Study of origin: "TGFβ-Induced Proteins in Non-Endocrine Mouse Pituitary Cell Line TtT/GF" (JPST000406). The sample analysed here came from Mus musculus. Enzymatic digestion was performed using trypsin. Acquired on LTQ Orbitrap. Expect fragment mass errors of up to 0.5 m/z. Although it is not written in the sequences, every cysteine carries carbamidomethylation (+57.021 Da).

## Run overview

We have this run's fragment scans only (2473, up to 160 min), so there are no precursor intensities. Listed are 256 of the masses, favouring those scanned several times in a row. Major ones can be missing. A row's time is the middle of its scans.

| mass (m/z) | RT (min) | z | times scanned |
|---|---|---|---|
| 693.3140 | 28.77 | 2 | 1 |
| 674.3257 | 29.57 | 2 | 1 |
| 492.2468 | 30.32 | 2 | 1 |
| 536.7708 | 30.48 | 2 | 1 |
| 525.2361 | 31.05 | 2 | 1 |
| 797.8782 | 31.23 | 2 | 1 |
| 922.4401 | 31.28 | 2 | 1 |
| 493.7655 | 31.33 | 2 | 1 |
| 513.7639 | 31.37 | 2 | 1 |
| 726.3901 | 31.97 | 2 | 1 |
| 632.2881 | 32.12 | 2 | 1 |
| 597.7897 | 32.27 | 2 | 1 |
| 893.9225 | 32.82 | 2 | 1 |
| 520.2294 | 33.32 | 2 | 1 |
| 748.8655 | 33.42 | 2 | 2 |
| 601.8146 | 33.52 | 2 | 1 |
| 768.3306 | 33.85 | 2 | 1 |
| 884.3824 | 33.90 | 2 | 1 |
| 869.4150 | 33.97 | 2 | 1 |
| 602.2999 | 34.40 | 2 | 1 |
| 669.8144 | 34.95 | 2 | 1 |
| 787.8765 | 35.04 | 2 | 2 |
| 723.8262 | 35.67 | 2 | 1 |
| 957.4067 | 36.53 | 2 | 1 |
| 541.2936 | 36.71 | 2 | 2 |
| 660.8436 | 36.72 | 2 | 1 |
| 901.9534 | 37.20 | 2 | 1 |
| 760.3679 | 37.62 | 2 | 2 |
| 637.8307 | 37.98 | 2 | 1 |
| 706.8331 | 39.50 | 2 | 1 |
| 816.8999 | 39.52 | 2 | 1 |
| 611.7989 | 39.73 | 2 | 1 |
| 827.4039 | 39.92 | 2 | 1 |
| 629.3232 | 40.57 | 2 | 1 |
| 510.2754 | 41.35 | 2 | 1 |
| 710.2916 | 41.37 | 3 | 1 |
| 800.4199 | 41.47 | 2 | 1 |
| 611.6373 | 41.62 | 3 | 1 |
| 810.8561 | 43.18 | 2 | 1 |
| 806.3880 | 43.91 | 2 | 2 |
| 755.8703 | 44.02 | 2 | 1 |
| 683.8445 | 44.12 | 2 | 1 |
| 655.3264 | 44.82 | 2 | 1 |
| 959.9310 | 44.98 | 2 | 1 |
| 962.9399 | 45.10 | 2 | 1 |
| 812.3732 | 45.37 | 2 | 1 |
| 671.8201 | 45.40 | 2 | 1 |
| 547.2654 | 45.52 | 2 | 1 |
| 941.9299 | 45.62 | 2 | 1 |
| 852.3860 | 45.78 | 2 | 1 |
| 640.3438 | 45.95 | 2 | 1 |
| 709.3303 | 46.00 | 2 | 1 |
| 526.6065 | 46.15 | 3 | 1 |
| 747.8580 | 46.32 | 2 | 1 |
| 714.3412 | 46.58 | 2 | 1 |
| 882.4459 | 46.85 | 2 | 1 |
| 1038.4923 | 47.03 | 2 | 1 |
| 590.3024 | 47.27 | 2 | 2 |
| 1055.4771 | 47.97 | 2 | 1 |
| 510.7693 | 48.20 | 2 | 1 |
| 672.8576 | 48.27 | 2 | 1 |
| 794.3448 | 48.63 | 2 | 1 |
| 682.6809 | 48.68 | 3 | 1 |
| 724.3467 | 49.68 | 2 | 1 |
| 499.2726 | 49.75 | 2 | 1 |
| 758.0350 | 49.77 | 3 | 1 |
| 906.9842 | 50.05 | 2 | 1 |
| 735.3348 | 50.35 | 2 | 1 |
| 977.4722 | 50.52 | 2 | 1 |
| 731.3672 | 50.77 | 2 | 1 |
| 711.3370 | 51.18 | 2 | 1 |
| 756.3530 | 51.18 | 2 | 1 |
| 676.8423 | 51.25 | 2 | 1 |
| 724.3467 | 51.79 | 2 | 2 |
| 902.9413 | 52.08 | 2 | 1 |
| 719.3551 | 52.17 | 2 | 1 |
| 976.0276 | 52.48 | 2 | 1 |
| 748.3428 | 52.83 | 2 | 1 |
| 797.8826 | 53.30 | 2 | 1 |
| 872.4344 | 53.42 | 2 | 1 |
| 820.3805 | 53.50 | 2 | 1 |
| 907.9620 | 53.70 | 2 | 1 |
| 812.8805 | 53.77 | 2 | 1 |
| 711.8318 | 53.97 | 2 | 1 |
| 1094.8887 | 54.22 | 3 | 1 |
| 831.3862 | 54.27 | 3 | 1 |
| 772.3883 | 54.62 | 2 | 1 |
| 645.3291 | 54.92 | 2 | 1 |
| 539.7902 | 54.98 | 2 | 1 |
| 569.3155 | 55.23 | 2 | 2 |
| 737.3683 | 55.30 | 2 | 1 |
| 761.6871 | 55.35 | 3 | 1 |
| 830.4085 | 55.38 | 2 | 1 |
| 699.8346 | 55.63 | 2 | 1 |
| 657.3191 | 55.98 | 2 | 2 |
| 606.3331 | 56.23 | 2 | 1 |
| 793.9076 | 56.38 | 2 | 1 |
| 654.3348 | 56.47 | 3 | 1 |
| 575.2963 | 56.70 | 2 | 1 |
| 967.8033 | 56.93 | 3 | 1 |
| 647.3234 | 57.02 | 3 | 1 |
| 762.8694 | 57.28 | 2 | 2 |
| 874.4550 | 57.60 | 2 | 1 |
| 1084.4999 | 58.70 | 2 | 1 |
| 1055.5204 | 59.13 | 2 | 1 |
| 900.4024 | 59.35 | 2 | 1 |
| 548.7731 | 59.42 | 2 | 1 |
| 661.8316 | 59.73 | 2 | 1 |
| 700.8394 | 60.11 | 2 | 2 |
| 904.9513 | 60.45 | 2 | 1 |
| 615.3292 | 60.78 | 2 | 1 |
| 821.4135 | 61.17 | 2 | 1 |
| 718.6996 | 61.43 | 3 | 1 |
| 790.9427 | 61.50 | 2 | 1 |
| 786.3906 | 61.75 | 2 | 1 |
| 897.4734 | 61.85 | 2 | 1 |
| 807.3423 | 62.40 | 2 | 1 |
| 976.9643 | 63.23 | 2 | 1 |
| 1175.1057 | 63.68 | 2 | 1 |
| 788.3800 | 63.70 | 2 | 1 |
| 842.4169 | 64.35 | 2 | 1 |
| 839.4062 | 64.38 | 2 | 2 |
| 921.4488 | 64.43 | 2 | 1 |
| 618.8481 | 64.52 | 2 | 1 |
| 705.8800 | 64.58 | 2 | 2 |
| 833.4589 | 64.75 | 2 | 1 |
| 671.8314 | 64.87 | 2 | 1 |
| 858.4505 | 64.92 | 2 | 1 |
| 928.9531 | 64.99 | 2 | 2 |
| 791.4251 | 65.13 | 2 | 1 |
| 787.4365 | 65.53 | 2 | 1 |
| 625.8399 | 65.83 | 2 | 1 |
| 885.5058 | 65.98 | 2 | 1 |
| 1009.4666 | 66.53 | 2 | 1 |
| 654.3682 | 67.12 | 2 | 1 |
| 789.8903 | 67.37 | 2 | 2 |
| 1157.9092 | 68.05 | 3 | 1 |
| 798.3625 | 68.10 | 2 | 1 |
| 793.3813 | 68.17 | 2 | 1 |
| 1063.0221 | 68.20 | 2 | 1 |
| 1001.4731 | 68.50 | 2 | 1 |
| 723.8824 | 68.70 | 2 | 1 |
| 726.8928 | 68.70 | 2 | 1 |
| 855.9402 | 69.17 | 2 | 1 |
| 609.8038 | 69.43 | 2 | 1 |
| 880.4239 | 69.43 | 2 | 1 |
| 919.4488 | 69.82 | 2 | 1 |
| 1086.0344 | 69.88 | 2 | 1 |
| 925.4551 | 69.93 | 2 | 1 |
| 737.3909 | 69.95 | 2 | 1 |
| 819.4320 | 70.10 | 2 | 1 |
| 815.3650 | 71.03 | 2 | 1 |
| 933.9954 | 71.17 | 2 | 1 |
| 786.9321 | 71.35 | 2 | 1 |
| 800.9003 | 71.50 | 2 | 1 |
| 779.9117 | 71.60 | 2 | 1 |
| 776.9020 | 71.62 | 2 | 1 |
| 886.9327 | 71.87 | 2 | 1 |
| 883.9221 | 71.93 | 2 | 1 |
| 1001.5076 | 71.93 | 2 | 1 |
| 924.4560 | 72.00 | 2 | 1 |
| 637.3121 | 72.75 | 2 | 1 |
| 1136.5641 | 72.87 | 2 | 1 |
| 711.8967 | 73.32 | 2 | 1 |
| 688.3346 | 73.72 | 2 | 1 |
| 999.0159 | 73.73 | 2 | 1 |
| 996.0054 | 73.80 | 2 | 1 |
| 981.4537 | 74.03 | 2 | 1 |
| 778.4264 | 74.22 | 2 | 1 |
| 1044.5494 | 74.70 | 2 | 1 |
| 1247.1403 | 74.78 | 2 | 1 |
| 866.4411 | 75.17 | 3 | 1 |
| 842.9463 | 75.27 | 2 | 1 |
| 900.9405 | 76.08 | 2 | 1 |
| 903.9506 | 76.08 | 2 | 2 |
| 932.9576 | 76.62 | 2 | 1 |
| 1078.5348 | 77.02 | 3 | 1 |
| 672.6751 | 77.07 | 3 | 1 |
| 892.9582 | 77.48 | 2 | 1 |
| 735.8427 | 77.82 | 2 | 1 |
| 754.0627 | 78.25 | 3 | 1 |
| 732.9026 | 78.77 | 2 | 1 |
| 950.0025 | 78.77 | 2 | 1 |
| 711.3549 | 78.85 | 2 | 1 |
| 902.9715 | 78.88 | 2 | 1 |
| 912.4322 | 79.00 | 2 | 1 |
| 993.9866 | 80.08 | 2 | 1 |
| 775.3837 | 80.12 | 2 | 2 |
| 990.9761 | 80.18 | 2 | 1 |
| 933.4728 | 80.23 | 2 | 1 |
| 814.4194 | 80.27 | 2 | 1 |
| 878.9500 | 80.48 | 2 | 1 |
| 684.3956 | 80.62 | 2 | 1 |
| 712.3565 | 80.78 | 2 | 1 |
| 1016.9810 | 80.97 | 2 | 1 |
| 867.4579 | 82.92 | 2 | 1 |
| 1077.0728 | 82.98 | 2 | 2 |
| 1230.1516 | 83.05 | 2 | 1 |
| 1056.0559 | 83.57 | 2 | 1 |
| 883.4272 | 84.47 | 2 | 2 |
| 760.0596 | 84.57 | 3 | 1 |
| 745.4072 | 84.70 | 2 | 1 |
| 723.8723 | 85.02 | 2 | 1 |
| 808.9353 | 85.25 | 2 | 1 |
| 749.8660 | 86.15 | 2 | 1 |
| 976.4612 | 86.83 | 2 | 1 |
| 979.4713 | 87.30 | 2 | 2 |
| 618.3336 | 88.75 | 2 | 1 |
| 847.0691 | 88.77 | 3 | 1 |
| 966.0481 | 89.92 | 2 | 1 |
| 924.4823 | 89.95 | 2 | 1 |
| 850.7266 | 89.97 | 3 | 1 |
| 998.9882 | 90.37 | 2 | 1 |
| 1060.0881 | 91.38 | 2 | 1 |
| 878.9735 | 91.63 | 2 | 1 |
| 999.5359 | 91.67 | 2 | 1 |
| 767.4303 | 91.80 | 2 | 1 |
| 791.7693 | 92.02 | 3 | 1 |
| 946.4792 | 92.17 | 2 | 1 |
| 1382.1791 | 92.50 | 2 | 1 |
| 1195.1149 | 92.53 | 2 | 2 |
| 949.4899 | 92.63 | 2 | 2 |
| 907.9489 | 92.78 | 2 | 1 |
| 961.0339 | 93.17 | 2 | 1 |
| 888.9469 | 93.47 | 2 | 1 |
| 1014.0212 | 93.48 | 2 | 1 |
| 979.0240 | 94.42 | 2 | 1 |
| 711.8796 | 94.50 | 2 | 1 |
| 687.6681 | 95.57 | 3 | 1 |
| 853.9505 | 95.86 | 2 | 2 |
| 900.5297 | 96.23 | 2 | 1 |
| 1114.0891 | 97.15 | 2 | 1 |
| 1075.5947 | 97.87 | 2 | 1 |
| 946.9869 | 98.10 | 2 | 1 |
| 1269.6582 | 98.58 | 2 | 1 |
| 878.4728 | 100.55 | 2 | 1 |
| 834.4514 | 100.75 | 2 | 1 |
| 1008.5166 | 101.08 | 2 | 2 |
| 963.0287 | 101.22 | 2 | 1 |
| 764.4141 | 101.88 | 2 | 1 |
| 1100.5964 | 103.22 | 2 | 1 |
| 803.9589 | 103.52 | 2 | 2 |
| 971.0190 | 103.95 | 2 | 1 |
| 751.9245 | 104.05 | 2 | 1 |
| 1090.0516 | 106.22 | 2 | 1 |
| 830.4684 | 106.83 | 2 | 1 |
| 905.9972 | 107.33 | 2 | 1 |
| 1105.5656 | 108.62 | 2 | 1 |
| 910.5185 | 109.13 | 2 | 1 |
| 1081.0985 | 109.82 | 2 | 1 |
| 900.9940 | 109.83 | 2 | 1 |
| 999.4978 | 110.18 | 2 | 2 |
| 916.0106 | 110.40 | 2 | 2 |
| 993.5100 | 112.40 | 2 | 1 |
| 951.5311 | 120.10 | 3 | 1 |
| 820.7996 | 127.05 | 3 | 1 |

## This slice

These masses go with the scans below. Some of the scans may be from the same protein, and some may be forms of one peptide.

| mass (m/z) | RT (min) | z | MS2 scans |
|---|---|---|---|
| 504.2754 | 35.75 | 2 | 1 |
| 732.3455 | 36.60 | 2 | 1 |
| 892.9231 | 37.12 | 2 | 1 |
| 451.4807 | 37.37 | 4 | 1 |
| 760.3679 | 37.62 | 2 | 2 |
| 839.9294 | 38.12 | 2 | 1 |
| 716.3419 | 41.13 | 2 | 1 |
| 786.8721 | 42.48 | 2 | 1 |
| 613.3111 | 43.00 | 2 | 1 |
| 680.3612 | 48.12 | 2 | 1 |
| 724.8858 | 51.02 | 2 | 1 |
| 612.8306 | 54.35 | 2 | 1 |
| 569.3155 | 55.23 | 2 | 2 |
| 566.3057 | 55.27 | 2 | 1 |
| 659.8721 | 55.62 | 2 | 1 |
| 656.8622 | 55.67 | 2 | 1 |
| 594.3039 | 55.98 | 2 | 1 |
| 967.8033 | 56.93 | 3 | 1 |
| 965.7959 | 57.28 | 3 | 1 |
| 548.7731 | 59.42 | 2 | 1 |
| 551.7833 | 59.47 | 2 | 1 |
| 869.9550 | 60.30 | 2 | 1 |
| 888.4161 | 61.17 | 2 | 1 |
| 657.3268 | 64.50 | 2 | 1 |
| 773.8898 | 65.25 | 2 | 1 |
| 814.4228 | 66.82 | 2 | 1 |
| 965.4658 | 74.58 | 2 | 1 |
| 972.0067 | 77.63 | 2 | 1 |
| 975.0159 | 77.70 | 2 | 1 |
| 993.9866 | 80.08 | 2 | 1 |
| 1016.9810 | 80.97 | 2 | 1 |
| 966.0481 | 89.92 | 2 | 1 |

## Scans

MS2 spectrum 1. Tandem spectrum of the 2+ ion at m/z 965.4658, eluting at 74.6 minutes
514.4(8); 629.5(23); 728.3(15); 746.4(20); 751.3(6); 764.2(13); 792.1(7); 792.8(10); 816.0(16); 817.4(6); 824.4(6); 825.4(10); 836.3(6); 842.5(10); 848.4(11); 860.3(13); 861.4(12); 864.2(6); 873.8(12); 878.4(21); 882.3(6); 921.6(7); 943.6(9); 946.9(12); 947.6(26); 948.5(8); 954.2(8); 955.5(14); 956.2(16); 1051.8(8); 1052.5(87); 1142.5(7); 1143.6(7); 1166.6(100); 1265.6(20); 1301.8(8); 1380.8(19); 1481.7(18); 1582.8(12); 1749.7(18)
Ions assigned: 514.4 is y4, 629.5 is y5, 746.4 is b7-H2O, 792.1 is y13++, 848.4 is y14++, 860.3 is b8-H2O, 878.4 is b8, 955.5 is y7, 956.2 is precursor-H2O++, 1052.5 is y8, 1166.6 is y9, 1265.6 is y10, 1380.8 is y11, 1481.7 is y12, 1582.8 is y13
Candidate peptides:
- SFITTDVNPYYDSFVR[+6.0201] - 99%

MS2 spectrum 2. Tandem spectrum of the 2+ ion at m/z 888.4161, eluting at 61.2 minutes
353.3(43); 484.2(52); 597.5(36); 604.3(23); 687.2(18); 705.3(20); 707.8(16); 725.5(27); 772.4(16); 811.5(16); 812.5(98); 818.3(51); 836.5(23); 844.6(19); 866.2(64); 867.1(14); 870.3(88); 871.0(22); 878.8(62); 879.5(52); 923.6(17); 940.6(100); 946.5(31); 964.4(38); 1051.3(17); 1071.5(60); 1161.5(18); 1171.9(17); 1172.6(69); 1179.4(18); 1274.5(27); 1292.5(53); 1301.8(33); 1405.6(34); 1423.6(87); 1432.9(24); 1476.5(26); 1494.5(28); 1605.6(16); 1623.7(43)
Ions assigned: 353.3 is y3, 484.2 is y4, 597.5 is y5, 604.3 is b5, 687.2 is b6-H2O, 705.3 is b6, 725.5 is y6, 772.4 is y13-H2O++, 812.5 is y7, 818.3 is b7-H2O, 836.5 is b7, 923.6 is y8-NH3, 940.6 is y8, 946.5 is b8-H2O, 964.4 is b8, 1051.3 is b9, 1071.5 is y9, 1161.5 is b10-H2O, 1172.6 is y10, 1179.4 is b10, 1274.5 is b11-H2O, 1292.5 is b11, 1301.8 is y11, 1405.6 is b12-H2O, 1423.6 is b12, 1432.9 is y12, 1476.5 is b13-H2O, 1494.5 is b13, 1605.6 is b14-H2O, 1623.7 is b14
Candidate peptides:
- LTEMETMQSQLMAEK[+6.0201] - 99%

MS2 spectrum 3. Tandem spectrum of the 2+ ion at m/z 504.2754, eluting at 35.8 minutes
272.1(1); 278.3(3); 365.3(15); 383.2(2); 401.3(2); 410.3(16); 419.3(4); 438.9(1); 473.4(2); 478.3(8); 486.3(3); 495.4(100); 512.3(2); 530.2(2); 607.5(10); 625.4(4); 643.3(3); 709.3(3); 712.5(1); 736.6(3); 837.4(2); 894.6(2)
Ions assigned: 278.3 is y2, 365.3 is y3, 401.3 is b4, 410.3 is y7-H2O++, 419.3 is y7++, 478.3 is y4, 495.4 is precursor-H2O++, 512.3 is b5-H2O, 607.5 is y5, 625.4 is b6-H2O, 643.3 is b6, 736.6 is y6, 837.4 is y7
Candidate peptides:
- LGTEEISPR[+6.0201] - 99%

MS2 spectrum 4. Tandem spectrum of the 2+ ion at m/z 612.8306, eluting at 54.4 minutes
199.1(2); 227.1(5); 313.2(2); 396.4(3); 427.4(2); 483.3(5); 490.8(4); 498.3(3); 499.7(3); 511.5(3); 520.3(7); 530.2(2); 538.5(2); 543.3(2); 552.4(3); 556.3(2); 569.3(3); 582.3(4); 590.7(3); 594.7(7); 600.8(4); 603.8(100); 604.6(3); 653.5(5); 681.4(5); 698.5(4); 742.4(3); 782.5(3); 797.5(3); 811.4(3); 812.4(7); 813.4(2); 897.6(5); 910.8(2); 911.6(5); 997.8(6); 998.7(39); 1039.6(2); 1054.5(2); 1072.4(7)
Ions assigned: 199.1 is a2, 227.1 is b2, 396.4 is y3, 483.3 is y4, 582.3 is y5, 603.8 is precursor-H2O++, 653.5 is y6, 742.4 is b7, 782.5 is y7, 811.4 is b8-H2O, 897.6 is y8, 998.7 is y9, 1054.5 is b10-H2O, 1072.4 is b10
Candidate peptides:
- ILTDEAVSGWK[+6.0201] - 99%

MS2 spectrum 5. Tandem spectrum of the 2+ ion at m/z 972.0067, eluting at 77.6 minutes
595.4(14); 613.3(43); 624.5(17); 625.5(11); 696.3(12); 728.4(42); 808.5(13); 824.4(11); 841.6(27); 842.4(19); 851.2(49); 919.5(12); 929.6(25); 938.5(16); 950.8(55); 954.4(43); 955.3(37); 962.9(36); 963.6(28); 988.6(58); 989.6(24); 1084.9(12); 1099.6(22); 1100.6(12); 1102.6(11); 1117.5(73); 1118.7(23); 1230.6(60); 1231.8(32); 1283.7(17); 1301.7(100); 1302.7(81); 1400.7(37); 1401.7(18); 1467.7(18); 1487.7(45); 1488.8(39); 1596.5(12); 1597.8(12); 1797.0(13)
Ions assigned: 613.3 is y5, 696.3 is b7-NH3, 728.4 is y6, 808.5 is b8-H2O, 824.4 is y7-NH3, 841.6 is y7, 851.2 is y15++, 938.5 is b9-NH3, 962.9 is precursor-H2O++, 988.6 is y8, 989.6 is y8 13C, 1099.6 is y9-H2O, 1100.6 is y9-H2O 13C, 1102.6 is b10, 1117.5 is y9, 1118.7 is y9 13C, 1230.6 is y10, 1231.8 is y10 13C, 1283.7 is y11-H2O, 1301.7 is y11, 1302.7 is y11 13C, 1400.7 is y12, 1401.7 is y12 13C, 1467.7 is b13, 1487.7 is y13, 1488.8 is y13 13C, 1797.0 is b16
Candidate peptides:
- LENVSVALEFLDHESIK - 99%

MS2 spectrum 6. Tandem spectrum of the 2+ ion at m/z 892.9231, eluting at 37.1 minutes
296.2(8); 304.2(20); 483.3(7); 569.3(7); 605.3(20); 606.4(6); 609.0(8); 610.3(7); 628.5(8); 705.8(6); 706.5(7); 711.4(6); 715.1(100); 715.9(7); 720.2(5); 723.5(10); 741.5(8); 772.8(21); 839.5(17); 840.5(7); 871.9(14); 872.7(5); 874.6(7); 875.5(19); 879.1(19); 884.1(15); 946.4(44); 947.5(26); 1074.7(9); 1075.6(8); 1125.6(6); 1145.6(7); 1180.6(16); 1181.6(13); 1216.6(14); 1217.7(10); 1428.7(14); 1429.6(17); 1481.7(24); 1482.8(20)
Ions assigned: 304.2 is y2, 569.3 is b5, 605.3 is y4, 606.4 is y4 13C, 609.0 is y10++, 705.8 is y12-H2O++, 711.4 is b7, 715.1 is y12++, 720.2 is y5, 741.5 is b13++, 772.8 is y13++, 839.5 is b8, 840.5 is b8 13C, 884.1 is precursor-H2O++, 946.4 is y7, 947.5 is y7 13C, 1074.7 is y8, 1145.6 is y9, 1180.6 is b11, 1181.6 is b11 13C, 1216.6 is y10, 1217.7 is y10 13C, 1428.7 is y12, 1481.7 is b13, 1482.8 is b13 13C
Candidate peptides:
- IKDPDAAKPEDWDER - 99%

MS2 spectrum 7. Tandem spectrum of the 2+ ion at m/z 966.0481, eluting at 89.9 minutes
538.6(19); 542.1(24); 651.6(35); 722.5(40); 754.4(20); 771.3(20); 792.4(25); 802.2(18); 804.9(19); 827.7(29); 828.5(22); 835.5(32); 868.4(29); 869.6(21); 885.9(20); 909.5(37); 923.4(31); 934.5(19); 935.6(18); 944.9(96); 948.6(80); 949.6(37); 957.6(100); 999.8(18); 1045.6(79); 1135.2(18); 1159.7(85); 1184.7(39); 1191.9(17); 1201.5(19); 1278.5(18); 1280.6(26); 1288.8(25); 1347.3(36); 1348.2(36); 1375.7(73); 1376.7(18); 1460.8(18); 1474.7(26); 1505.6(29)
Ions assigned: 651.6 is y7, 722.5 is y8, 754.4 is b7-H2O, 835.5 is y9, 868.4 is b8-H2O, 909.5 is y18++, 948.6 is y10, 949.6 is y10 13C, 1045.6 is y11, 1159.7 is y12, 1191.9 is b11-H2O, 1280.6 is b12, 1288.8 is y13, 1375.7 is y14, 1376.7 is y14 13C, 1474.7 is y15
Candidate peptides:
- IVMLVSENPLLADAAALGK[+6.0201] - 99%

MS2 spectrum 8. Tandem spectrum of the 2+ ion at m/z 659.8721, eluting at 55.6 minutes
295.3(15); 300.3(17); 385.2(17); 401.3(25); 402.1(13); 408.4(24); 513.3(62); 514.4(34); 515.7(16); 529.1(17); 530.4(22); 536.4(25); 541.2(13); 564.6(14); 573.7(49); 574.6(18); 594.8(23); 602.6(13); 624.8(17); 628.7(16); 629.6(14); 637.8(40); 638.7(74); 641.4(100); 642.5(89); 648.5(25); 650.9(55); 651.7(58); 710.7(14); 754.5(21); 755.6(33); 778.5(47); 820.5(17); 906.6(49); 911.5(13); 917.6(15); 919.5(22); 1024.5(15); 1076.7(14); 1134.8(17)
Ions assigned: 295.3 is y2, 300.3 is b3, 408.4 is y3, 536.4 is y4, 648.5 is y5-NH3, 650.9 is precursor-H2O++, 778.5 is y6, 906.6 is y7, 911.5 is b8, 1134.8 is y9
Candidate peptides:
- LADIQIEQLNR[+6.0201] - 99%

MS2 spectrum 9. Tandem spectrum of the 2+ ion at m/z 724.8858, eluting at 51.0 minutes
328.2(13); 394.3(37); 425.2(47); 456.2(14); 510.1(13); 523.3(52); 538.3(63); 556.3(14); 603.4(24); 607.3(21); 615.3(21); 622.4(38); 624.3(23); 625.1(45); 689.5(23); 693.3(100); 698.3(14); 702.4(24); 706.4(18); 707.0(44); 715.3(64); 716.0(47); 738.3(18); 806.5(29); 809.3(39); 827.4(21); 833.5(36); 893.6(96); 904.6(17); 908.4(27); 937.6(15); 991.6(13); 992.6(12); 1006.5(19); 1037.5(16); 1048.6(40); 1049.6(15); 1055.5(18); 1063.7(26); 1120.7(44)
Ions assigned: 394.3 is y4, 425.2 is b6-H2O, 523.3 is y5, 538.3 is b7-H2O, 556.3 is b7, 622.4 is y6, 625.1 is y14++, 693.3 is y7, 716.0 is precursor-H2O++, 806.5 is y8, 827.4 is b10, 893.6 is y9, 1037.5 is b12-H2O, 1055.5 is b12, 1063.7 is y11, 1120.7 is y12
Candidate peptides:
- EAGAGGLSIAVEGPSK[+6.0201] - 99%

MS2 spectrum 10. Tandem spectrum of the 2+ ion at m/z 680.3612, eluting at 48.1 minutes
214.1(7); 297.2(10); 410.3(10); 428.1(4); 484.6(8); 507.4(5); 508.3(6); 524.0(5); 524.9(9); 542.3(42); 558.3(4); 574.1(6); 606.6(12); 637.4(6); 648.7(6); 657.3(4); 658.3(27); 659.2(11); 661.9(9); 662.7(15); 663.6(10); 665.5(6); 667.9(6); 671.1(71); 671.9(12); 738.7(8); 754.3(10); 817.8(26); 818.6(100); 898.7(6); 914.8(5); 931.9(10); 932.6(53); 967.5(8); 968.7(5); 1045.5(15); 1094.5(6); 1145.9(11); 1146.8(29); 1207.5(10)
Ions assigned: 214.1 is b2, 297.2 is b3-H2O, 410.3 is b4-H2O, 428.1 is b4, 542.3 is b5, 574.1 is y10++, 606.6 is y5, 671.1 is precursor-H2O++, 754.3 is b7, 818.6 is y7, 932.6 is y8, 1045.5 is y9, 1094.5 is b10, 1146.8 is y10, 1207.5 is b11
Candidate peptides:
- NVTLNPDPNEIK[+6.0201] - 99%

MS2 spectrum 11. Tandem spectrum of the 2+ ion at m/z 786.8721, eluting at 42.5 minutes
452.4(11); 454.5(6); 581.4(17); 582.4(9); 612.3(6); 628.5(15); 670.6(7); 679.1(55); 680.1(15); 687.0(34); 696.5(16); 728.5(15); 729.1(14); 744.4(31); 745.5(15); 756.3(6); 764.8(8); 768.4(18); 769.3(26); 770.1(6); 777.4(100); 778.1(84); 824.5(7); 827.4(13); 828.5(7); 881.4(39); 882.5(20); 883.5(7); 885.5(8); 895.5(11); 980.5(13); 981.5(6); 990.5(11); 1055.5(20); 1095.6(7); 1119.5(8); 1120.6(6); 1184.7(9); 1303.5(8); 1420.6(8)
Ions assigned: 454.5 is y4, 582.4 is y5, 696.5 is y6, 778.1 is precursor-H2O++, 824.5 is y7, 895.5 is y8, 1055.5 is y9, 1119.5 is b9, 1120.6 is b9 13C, 1184.7 is y10, 1303.5 is b11-H2O, 1420.6 is b12
Candidate peptides:
- QFLECAQNQSDVK[+6.0201] - 99%

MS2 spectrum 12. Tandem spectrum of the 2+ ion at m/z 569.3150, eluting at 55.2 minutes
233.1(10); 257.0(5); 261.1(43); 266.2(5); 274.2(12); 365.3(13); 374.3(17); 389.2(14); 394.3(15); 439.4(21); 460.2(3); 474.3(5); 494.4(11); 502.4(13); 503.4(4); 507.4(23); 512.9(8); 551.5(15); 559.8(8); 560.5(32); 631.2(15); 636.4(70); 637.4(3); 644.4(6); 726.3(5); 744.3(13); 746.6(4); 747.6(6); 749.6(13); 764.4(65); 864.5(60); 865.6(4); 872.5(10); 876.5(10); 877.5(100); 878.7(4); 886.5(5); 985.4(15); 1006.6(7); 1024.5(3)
Ions assigned: 233.1 is a2, 261.1 is b2, 266.2 is y2, 374.3 is b3, 394.3 is y3, 439.4 is y7++, 502.4 is b4, 503.4 is b4 13C, 507.4 is y4, 560.5 is precursor-H2O++, 631.2 is b5, 636.4 is y5, 637.4 is y5 13C, 726.3 is b6-H2O, 744.3 is b6, 746.6 is y6-H2O, 764.4 is y6, 872.5 is b7, 877.5 is y7, 878.7 is y7 13C, 985.4 is b8, 1006.6 is y8
Candidate peptides:
- MELQEIQLK[+6.0201] - 50%
- MEIQEIQLK[+6.0201] - 50%
Mass alone cannot separate the I and L versions.

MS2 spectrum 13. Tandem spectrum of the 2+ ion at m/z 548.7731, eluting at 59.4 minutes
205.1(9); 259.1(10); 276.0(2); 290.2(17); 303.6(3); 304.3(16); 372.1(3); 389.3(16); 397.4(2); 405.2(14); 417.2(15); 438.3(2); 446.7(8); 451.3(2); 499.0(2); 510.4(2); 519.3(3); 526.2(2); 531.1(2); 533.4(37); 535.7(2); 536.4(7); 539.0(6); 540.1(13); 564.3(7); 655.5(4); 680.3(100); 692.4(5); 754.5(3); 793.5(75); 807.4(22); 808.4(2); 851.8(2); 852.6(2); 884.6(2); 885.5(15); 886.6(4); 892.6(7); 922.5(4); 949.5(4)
Ions assigned: 205.1 is b2, 290.2 is y2, 304.3 is b3, 389.3 is a4, 405.2 is y3, 417.2 is b4, 446.7 is y7++, 533.4 is y4, 536.4 is a5, 540.1 is precursor-H2O++, 564.3 is b5, 680.3 is y5, 692.4 is b6, 793.5 is y6, 807.4 is b7, 808.4 is b7 13C, 892.6 is y7, 922.5 is b8, 949.5 is y8
Candidate peptides:
- FGVLFQDDR - 99%

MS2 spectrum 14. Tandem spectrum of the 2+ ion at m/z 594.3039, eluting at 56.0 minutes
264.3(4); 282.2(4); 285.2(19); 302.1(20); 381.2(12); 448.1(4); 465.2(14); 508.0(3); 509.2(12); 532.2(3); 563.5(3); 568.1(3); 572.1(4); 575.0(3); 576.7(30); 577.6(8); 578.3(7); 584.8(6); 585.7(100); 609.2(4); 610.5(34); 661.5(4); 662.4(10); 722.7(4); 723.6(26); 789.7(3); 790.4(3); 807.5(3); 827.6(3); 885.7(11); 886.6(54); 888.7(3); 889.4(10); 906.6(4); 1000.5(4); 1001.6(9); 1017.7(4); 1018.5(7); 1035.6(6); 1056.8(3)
Ions assigned: 264.3 is y2-H2O, 282.2 is y2, 285.2 is b2-NH3, 302.1 is b2, 381.2 is y3, 465.2 is b3, 509.2 is y4, 578.3 is b4, 585.7 is precursor-H2O++, 610.5 is y5, 661.5 is b5-H2O, 723.6 is y6, 790.4 is b6-NH3, 807.5 is b6, 886.6 is y7, 888.7 is b7-H2O, 889.4 is b7-NH3, 906.6 is b7, 1001.6 is y8, 1017.7 is b8-H2O, 1018.5 is b8-NH3, 1035.6 is b8
Candidate peptides:
- WDYLTQVEK[+6.0201] - 99%

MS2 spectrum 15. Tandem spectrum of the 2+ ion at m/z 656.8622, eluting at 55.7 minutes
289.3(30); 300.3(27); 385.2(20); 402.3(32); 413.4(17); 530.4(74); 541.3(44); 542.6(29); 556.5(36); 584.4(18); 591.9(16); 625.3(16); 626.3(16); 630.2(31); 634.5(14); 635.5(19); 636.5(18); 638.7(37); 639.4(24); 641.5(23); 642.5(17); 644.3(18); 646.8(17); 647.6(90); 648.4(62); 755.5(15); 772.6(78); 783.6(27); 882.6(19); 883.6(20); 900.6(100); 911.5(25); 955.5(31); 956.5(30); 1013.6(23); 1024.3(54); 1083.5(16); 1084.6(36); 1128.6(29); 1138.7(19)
Compared with scan 8, the neutral mass is about 6.02 Da lighter. The peaks in common include scan 8's b3 and b8. Shifted by that mass: scan 8's y2 to 289.3, y3 to 402.3, y4 to 530.4, y6 to 772.6, y7 to 900.6.
Ions assigned: 289.3 is y2, 300.3 is b3, 385.2 is a4 or y3-NH3, 402.3 is y3, 413.4 is b4, 530.4 is y4, 541.3 is b5, 641.5 is y5-H2O, 647.6 is precursor-H2O++, 755.5 is y6-NH3 or a7, 772.6 is y6, 783.6 is b7, 882.6 is y7-H2O, 883.6 is a8 or y7-NH3, 900.6 is y7, 911.5 is b8, 1013.6 is y8, 1128.6 is y9, 1138.7 is b10
Candidate peptides:
- LADIQIEQLNR - 99%

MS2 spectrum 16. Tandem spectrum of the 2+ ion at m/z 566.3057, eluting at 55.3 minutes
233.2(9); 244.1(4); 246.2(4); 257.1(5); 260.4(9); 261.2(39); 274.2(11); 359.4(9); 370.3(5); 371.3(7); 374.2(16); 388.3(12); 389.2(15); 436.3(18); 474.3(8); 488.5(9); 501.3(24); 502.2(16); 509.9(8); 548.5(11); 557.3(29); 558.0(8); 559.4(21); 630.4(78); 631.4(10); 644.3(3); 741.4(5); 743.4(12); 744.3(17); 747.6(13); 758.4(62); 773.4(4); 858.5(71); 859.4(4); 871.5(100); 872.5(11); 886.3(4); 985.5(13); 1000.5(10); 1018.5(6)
Ions assigned: 233.2 is a2, 244.1 is b2-NH3, 260.4 is y2, 261.2 is b2, 370.3 is y3-H2O, 371.3 is y3-NH3, 374.2 is b3, 388.3 is y3, 436.3 is y7++, 474.3 is a4, 501.3 is y4, 557.3 is precursor-H2O++, 630.4 is y5, 741.4 is y6-NH3, 744.3 is b6, 758.4 is y6, 871.5 is y7, 985.5 is b8, 1000.5 is y8
Candidate peptides:
- MEIQEIQLK - 70%
- MELQEIQLK - 30%
Mass alone cannot separate the I and L versions.

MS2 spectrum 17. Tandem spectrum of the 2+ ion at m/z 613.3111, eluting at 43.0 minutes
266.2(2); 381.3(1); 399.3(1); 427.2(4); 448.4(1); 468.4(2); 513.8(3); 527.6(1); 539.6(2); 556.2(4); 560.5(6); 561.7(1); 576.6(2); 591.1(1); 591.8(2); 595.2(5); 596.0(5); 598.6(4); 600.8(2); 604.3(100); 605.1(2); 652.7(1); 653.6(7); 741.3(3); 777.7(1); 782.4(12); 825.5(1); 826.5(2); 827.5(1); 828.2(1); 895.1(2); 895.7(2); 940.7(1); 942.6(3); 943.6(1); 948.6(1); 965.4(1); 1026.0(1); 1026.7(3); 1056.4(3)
Ions assigned: 266.2 is y2, 427.2 is b4-NH3, 468.4 is y4, 513.8 is y9++, 604.3 is precursor-H2O++, 653.6 is y6, 741.3 is b7-NH3, 782.4 is y7, 895.7 is y8, 942.6 is b9-H2O, 1026.7 is y9
Candidate peptides:
- QAMLENASDIK[+6.0201] - 99%

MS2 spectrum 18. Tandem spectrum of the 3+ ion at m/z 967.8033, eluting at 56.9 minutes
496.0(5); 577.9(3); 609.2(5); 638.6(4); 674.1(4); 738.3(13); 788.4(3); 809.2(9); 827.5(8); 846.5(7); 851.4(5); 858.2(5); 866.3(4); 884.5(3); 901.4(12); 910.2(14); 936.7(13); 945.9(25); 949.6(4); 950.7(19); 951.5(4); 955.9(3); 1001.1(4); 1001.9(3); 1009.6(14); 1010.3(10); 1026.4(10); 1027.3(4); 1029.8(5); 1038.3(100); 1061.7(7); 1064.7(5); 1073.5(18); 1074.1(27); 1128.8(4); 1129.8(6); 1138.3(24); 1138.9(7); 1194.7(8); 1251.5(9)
Ions assigned: 638.6 is y11++, 674.1 is y12++, 738.3 is y13++ or b7-H2O, 788.4 is y14++, 827.5 is b8, 851.4 is y7, 884.5 is b9, 910.2 is y16++, 945.9 is y17++, 1009.6 is y18++, 1026.4 is b20++, 1038.3 is y19++, 1061.7 is b21++, 1073.5 is y20++, 1138.3 is y21++, 1194.7 is y22++, 1251.5 is y23++
Candidate peptides:
- SIEALLEAGQAQDTQASHAEANQQQTR[+6.0201] - 99%

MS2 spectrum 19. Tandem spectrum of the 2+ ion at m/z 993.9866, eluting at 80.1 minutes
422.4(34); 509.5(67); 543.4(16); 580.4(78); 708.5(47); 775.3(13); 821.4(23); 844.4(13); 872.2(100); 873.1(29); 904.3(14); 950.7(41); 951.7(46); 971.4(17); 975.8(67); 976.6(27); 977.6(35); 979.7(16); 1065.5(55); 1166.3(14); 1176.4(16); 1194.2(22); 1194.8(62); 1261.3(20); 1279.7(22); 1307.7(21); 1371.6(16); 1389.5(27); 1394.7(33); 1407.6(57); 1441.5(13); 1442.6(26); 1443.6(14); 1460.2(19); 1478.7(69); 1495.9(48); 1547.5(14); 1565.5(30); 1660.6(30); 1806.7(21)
Ions assigned: 422.4 is y3, 509.5 is y4, 580.4 is y5, 708.5 is y6, 775.3 is b8-H2O, 821.4 is y7, 904.3 is b9-H2O, 950.7 is y8, 1065.5 is y9, 1166.3 is b11, 1194.8 is y10, 1279.7 is b12, 1307.7 is y11, 1389.5 is b13-H2O, 1394.7 is y12, 1407.6 is b13, 1478.7 is b14, 1495.9 is y13, 1547.5 is b15-H2O, 1565.5 is b15, 1660.6 is b16-H2O, 1806.7 is b17
Candidate peptides:
- SSMSVTSLEDELQASIQR[+6.0201] - 99%

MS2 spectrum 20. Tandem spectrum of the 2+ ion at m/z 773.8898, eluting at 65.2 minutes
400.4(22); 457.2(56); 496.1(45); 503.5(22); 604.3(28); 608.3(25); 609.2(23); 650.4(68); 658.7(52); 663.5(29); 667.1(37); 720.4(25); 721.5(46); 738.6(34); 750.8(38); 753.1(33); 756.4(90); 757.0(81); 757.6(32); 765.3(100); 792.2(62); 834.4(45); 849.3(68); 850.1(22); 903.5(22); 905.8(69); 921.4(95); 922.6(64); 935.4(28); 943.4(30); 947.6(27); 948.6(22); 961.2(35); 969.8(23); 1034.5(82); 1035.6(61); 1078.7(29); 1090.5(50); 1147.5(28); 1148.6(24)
Ions assigned: 400.4 is b4, 503.5 is y5, 608.3 is b6-H2O, 663.5 is y6, 667.1 is y12++, 765.3 is precursor-H2O++, 792.2 is y7, 903.5 is y8-H2O, 921.4 is y8, 922.6 is y8 13C, 1034.5 is y9, 1035.6 is y9 13C, 1147.5 is y10, 1148.6 is y10 13C
Candidate peptides:
- TIANLIEECGGLEK - 99%

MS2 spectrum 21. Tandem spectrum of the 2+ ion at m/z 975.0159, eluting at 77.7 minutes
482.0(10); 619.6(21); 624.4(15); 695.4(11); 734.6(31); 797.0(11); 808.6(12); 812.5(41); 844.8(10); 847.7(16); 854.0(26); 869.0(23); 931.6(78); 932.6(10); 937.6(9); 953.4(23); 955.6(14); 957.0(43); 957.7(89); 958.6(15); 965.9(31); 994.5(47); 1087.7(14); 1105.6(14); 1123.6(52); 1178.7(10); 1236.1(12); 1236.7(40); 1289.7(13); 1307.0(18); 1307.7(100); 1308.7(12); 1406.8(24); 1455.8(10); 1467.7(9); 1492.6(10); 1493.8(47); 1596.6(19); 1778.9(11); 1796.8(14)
Relative to scan 5, this peptide measures about 6.02 Da heavier. The peaks in common include scan 5's b13 and b16. Moved by the same mass: scan 5's y7 to 847.7, y8 to 994.5, y9 to 1123.6, y10 to 1236.7, y11 to 1307.7.
Ions assigned: 624.4 is b6-H2O, 695.4 is b7-H2O, 734.6 is b13++ or y6, 797.0 is y14++, 808.6 is b8-H2O, 847.7 is y7, 854.0 is y15++, 937.6 is b9-H2O, 955.6 is b9, 965.9 is precursor-H2O++, 994.5 is y8, 1105.6 is y9-H2O, 1123.6 is y9, 1236.7 is y10, 1289.7 is y11-H2O, 1307.7 is y11, 1308.7 is y11 13C, 1406.8 is y12, 1467.7 is b13, 1493.8 is y13, 1778.9 is b16-H2O, 1796.8 is b16
Candidate peptides:
- LENVSVALEFLDHESIK[+6.0201] - 99%

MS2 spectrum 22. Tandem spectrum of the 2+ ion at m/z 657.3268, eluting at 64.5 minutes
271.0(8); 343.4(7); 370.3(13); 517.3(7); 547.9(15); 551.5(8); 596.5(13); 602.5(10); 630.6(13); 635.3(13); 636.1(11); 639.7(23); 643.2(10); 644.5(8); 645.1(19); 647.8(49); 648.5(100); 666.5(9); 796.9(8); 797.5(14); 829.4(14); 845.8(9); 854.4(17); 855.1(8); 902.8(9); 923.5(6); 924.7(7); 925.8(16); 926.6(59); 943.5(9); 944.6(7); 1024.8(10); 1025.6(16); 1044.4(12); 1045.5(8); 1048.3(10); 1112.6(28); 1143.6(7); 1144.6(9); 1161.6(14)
Ions assigned: 271.0 is b3-H2O, 370.3 is b4-H2O, 517.3 is b5, 551.5 is y4, 648.5 is precursor-H2O++, 666.5 is y5, 797.5 is y6, 926.6 is y7, 1025.6 is y8, 1048.3 is b9, 1112.6 is y9, 1143.6 is b10-H2O, 1144.6 is b10-NH3, 1161.6 is b10
Candidate peptides:
- SNSVEMDWVLK[+6.0201] - 99%

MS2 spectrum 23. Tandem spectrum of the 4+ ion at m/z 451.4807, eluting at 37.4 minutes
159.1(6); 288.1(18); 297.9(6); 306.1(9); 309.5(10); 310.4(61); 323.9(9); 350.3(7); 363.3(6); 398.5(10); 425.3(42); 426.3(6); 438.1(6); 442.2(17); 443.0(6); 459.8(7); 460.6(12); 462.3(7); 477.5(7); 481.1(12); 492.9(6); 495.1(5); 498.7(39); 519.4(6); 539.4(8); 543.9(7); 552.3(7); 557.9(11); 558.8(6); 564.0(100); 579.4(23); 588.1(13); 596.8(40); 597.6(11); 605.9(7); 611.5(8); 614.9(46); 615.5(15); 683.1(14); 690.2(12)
Ions assigned: 159.1 is W immonium, 310.4 is y2, 323.9 is b6++, 363.3 is b3, 398.5 is b11+++, 425.3 is y3, 426.3 is y3 13C, 460.6 is b4 or b12+++, 481.1 is y12+++, 498.7 is b13+++, 539.4 is b10++, 543.9 is y8++, 564.0 is y14+++, 579.4 is y9++, 588.1 is b11-H2O++, 596.8 is b11++, 611.5 is y4, 614.9 is y10++, 690.2 is b12++
Candidate peptides:
- IK[+6.0201]DPDAAK[+6.0201]PEDWDER[+6.0201] - 99%

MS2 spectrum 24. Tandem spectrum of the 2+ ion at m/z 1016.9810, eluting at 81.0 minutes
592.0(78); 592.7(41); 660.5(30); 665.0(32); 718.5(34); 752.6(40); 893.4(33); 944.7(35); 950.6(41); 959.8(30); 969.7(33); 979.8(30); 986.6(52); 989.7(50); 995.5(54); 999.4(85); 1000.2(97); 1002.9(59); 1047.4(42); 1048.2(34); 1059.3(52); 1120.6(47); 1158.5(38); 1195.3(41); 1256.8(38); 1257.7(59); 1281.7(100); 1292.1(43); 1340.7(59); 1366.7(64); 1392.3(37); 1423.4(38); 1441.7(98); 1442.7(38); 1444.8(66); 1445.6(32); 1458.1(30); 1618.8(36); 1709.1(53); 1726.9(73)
Ions assigned: 752.6 is b7, 979.8 is y17-H2O++, 986.6 is b9, 1047.4 is y9, 1281.7 is y11, 1441.7 is b12, 1442.7 is b12 13C, 1444.8 is y12, 1445.6 is y12 13C, 1726.9 is b15
Candidate peptides:
- GFLDGVYSFEYYPSTPGK[+6.0201] - 65%

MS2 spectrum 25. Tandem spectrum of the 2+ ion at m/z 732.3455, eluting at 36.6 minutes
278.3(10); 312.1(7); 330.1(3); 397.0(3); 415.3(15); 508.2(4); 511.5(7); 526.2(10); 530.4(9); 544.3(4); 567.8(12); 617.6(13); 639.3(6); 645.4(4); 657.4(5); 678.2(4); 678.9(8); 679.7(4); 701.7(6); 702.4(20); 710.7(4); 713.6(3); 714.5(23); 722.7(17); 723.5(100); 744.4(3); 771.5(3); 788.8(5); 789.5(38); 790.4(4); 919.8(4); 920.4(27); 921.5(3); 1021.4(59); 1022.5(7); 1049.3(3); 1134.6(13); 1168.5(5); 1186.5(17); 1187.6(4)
Ions assigned: 278.3 is y2, 312.1 is b3-H2O, 415.3 is y3, 511.5 is y9++, 526.2 is b5-H2O, 530.4 is y4, 544.3 is b5, 567.8 is y10++, 617.6 is y11++, 645.4 is y5, 657.4 is b6-H2O, 702.4 is y6, 723.5 is precursor-H2O++, 744.4 is b7-H2O, 771.5 is y7-H2O, 789.5 is y7, 790.4 is y7 13C, 920.4 is y8, 921.5 is y8 13C, 1021.4 is y9, 1022.5 is y9 13C, 1134.6 is y10, 1168.5 is b11-H2O, 1186.5 is b11, 1187.6 is b11 13C
Candidate peptides:
- ETVITMSGDDHPR[+6.0201] - 99%

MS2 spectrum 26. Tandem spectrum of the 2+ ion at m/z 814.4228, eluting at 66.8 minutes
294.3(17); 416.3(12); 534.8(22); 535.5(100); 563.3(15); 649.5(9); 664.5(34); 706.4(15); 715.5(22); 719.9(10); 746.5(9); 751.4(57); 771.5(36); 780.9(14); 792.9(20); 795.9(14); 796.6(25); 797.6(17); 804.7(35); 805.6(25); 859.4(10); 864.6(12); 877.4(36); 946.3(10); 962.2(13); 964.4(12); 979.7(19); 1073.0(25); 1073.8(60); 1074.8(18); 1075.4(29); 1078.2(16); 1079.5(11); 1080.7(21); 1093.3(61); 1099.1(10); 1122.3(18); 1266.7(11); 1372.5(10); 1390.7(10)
Ions assigned: 535.5 is y5, 649.5 is b5, 664.5 is y6, 715.5 is y12++, 746.5 is b6-H2O, 751.4 is y7, 859.4 is b7-H2O, 864.6 is y8, 877.4 is b7, 964.4 is b8, 979.7 is y9, 1080.7 is y10, 1093.3 is b9, 1266.7 is y11, 1390.7 is b12
Candidate peptides:
- VVYWTDISEPSIGR[+6.0201] - 99%

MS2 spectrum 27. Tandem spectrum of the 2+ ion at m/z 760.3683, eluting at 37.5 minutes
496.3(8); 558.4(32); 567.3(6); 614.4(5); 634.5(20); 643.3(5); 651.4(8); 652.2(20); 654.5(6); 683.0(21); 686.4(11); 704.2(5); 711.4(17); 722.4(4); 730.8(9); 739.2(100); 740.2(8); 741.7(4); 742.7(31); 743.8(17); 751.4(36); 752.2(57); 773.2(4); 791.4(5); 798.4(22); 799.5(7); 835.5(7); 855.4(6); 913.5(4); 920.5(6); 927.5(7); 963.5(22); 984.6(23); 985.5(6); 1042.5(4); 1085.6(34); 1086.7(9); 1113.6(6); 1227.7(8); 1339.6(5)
Ions assigned: 496.3 is y4, 567.3 is y5, 634.5 is y13-H2O++, 643.3 is y13++, 654.5 is y6, 704.2 is b7-H2O, 711.4 is y7, 722.4 is b7, 751.4 is precursor-H2O++, 791.4 is b8-H2O, 798.4 is y8, 799.5 is y8 13C, 927.5 is y9, 984.6 is y10, 985.5 is y10 13C, 1085.6 is y11, 1086.7 is y11 13C, 1339.6 is b14
Candidate peptides:
- FSTVTGESGSADTVR[+6.0201] - 99%

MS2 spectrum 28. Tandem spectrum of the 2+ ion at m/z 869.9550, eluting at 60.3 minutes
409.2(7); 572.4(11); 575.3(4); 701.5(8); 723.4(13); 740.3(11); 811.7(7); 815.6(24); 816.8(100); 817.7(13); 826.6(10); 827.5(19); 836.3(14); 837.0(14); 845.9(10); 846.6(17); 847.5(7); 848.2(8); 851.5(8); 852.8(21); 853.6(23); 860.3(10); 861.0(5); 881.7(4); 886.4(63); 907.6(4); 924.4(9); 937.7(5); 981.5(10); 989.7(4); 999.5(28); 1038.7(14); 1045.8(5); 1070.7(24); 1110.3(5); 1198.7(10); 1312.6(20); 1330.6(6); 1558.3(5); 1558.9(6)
Ions assigned: 572.4 is y4, 701.5 is y5, 723.4 is b7-NH3, 815.6 is y6, 853.6 is b8, 861.0 is precursor-H2O++, 886.4 is y7, 907.6 is b9-NH3, 924.4 is b9, 981.5 is y8-H2O, 999.5 is y8, 1038.7 is b10, 1070.7 is y9, 1198.7 is y10, 1312.6 is y11, 1330.6 is b12, 1558.9 is b14
Candidate peptides:
- IEAINQAIANEYEVR[+6.0201] - 99%

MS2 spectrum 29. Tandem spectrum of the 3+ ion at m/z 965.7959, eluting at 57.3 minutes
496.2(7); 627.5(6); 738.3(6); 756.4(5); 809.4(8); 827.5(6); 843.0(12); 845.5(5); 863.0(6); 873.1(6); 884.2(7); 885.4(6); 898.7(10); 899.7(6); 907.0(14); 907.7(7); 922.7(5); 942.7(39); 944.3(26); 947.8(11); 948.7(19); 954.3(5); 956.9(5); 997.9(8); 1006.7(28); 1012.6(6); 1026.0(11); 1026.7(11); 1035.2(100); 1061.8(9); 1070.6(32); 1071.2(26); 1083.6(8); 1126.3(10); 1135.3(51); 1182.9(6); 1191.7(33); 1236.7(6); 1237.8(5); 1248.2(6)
Against scan 18, this peptide measures about 6.02 Da lighter. Moved by the same mass, divided by the ion's charge: that scan's y7 to 845.5, y16++ to 907.0, y17++ to 942.7, y18++ to 1006.7, y19++ to 1035.2.
Ions assigned: 496.2 is b5-H2O, 627.5 is b6, 809.4 is b8-H2O, 843.0 is y15++, 845.5 is y7, 907.0 is y16++, 942.7 is y17++, 997.9 is y18-H2O++ or y18-NH3++, 1006.7 is y18++, 1012.6 is b10, 1026.0 is b20++ or y19-H2O++, 1035.2 is y19++, 1061.8 is b21++ or y20-H2O++, 1070.6 is y20++, 1083.6 is b11, 1126.3 is y21-H2O++, 1135.3 is y21++, 1191.7 is y22++, 1248.2 is y23++
Candidate peptides:
- SIEALLEAGQAQDTQASHAEANQQQTR - 90%

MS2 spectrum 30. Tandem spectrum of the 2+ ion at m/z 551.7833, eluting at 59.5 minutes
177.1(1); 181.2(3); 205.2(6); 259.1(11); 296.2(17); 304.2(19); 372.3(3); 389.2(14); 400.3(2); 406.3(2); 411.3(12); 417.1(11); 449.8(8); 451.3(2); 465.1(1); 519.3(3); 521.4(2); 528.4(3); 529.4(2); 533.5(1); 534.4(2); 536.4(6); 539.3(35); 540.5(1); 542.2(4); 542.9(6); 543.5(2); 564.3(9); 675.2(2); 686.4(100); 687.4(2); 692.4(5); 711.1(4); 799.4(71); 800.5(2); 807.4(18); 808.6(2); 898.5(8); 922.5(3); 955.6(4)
Relative to scan 13, the neutral mass is about 6.02 Da heavier. Shared peaks include scan 13's b2, b3, b4, b5, b6, b7 and b8. Shifted by that mass: scan 13's y2 to 296.2, y3 to 411.3, y4 to 539.3, y5 to 686.4, y6 to 799.4.
Ions assigned: 177.1 is a2, 181.2 is y1, 205.2 is b2, 296.2 is y2, 304.2 is b3, 389.2 is a4, 411.3 is y3, 417.1 is b4, 449.8 is y7++, 536.4 is a5, 539.3 is y4, 542.9 is precursor-H2O++, 564.3 is b5, 675.2 is b6-NH3, 686.4 is y5, 687.4 is y5 13C, 692.4 is b6, 799.4 is y6, 800.5 is y6 13C, 807.4 is b7, 808.6 is b7 13C, 898.5 is y7, 922.5 is b8, 955.6 is y8
Candidate peptides:
- FGVLFQDDR[+6.0201] - 99%

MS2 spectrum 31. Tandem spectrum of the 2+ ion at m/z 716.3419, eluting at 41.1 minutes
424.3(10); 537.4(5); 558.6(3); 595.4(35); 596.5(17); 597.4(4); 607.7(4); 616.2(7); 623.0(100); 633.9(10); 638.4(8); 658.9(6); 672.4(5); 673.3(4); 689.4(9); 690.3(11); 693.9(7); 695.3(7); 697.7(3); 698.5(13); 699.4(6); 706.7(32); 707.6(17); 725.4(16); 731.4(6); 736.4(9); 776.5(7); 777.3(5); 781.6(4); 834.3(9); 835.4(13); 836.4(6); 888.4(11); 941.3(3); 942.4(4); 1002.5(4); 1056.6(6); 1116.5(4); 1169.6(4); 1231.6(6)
Ions assigned: 424.3 is y3, 537.4 is y4, 638.4 is y5, 689.4 is b6-H2O, 690.3 is b6-NH3, 725.4 is y6, 888.4 is y7, 1002.5 is y8, 1116.5 is y9, 1231.6 is y10
Candidate peptides:
- SLDNNYSTLNER[+6.0201] - 99%

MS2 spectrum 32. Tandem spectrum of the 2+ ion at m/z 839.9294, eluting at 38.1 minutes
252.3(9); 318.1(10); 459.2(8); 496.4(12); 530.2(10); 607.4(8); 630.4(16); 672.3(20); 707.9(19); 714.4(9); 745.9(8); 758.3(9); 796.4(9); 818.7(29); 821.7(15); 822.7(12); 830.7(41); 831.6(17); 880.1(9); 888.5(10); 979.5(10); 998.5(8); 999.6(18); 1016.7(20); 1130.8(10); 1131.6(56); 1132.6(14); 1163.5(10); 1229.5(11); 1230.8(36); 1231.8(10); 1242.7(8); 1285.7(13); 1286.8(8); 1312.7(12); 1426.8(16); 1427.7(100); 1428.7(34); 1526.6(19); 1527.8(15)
Ions assigned: 252.3 is y2, 318.1 is b3-H2O, 496.4 is y4, 530.2 is b5-H2O, 630.4 is y5, 707.9 is y12++, 714.4 is b12++, 830.7 is precursor-H2O++, 888.5 is y7, 998.5 is y8-H2O, 999.6 is y8-NH3, 1016.7 is y8, 1131.6 is y9, 1132.6 is y9 13C, 1230.8 is y10, 1231.8 is y10 13C, 1312.7 is b11, 1427.7 is b12, 1428.7 is b12 13C, 1526.6 is b13, 1527.8 is b13 13C
Candidate peptides:
- YTALVDQEEK[+6.0201]EDVK[+6.0201] - 99%

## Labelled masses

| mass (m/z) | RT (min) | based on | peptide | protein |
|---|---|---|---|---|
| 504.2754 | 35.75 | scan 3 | LGTEEISPR[+6.0201] | Myo1c |
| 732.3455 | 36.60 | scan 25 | ETVITMSGDDHPR[+6.0201] | Lrp1 |
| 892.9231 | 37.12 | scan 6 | IKDPDAAKPEDWDER | Calr |
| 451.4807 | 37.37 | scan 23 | IK[+6.0201]DPDAAK[+6.0201]PEDWDER[+6.0201] | Calr |
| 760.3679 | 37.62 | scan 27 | FSTVTGESGSADTVR[+6.0201] | Cat |
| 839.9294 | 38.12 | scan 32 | YTALVDQEEK[+6.0201]EDVK[+6.0201] | Atp5pd |
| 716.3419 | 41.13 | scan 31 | SLDNNYSTLNER[+6.0201] | Ctnnd1 |
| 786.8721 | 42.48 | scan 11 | QFLECAQNQSDVK[+6.0201] | Chchd2 |
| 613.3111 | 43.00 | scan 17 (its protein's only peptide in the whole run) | QAMLENASDIK[+6.0201] | Abcf1 (rests on one peptide) |
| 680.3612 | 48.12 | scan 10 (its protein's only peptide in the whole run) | NVTLNPDPNEIK[+6.0201] | Idi1 (rests on one peptide) |
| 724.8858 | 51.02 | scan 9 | EAGAGGLSIAVEGPSK[+6.0201] | Flnb (or a close relative) |
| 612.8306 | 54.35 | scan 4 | ILTDEAVSGWK[+6.0201] | Usp9x |
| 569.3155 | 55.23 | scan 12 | MELQEIQLK[+6.0201] (I or L uncertain) | Tpm1 (or a close relative) |
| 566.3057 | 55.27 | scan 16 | MEIQEIQLK (I or L uncertain) | Tpm1 (or a close relative) |
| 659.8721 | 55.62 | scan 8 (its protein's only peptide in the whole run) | LADIQIEQLNR[+6.0201] | Pfdn1 (rests on one peptide) |
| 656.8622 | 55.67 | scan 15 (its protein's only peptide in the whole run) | LADIQIEQLNR | Pfdn1 (rests on one peptide) |
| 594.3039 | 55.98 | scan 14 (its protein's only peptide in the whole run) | WDYLTQVEK[+6.0201] | Cacybp (rests on one peptide) |
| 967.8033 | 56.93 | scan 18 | SIEALLEAGQAQDTQASHAEANQQQTR[+6.0201] | Rrbp1 |
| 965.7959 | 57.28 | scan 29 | SIEALLEAGQAQDTQASHAEANQQQTR | Rrbp1 |
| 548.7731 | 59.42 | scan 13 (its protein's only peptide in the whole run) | FGVLFQDDR | Abracl (rests on one peptide) |
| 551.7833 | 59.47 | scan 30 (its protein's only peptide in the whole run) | FGVLFQDDR[+6.0201] | Abracl (rests on one peptide) |
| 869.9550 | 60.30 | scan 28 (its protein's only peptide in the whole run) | IEAINQAIANEYEVR[+6.0201] | Fam98a (rests on one peptide) |
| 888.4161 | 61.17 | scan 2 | LTEMETMQSQLMAEK[+6.0201] | Myh9 |
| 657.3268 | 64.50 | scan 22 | SNSVEMDWVLK[+6.0201] | Hnrnph2 |
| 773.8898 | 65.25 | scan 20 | TIANLIEECGGLEK | Kpna4 |
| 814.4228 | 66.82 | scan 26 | VVYWTDISEPSIGR[+6.0201] | Nid1 |
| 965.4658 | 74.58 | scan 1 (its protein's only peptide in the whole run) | SFITTDVNPYYDSFVR[+6.0201] | Lars1 (rests on one peptide) |
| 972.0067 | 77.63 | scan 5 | LENVSVALEFLDHESIK | Flnb |
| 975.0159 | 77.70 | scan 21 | LENVSVALEFLDHESIK[+6.0201] | Flnb |
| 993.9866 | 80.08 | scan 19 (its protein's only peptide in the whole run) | SSMSVTSLEDELQASIQR[+6.0201] | Sfxn1 (rests on one peptide) |
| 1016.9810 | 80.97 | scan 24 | GFLDGVYSFEYYPSTPGK[+6.0201] (uncertain) | Flnb, if the peptide is right |
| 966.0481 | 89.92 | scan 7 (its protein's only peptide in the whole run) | IVMLVSENPLLADAAALGK[+6.0201] | Ankmy2 (rests on one peptide) |

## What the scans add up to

- Scans 5, 9 and 21: 2 peptides of Filamin-B (Flnb, Q80X90). These scans cover residues 77-93 and 2220-2235 of its 2602 residues. 1 of the peptides could also come from a close relative. Scan 24 may belong here too.
- Scans 12 and 16: 2 peptides of Tropomyosin alpha-1 chain (Tpm1, P58771). These scans cover residues 141-149 of its 284 residues. Each could also come from a close relative.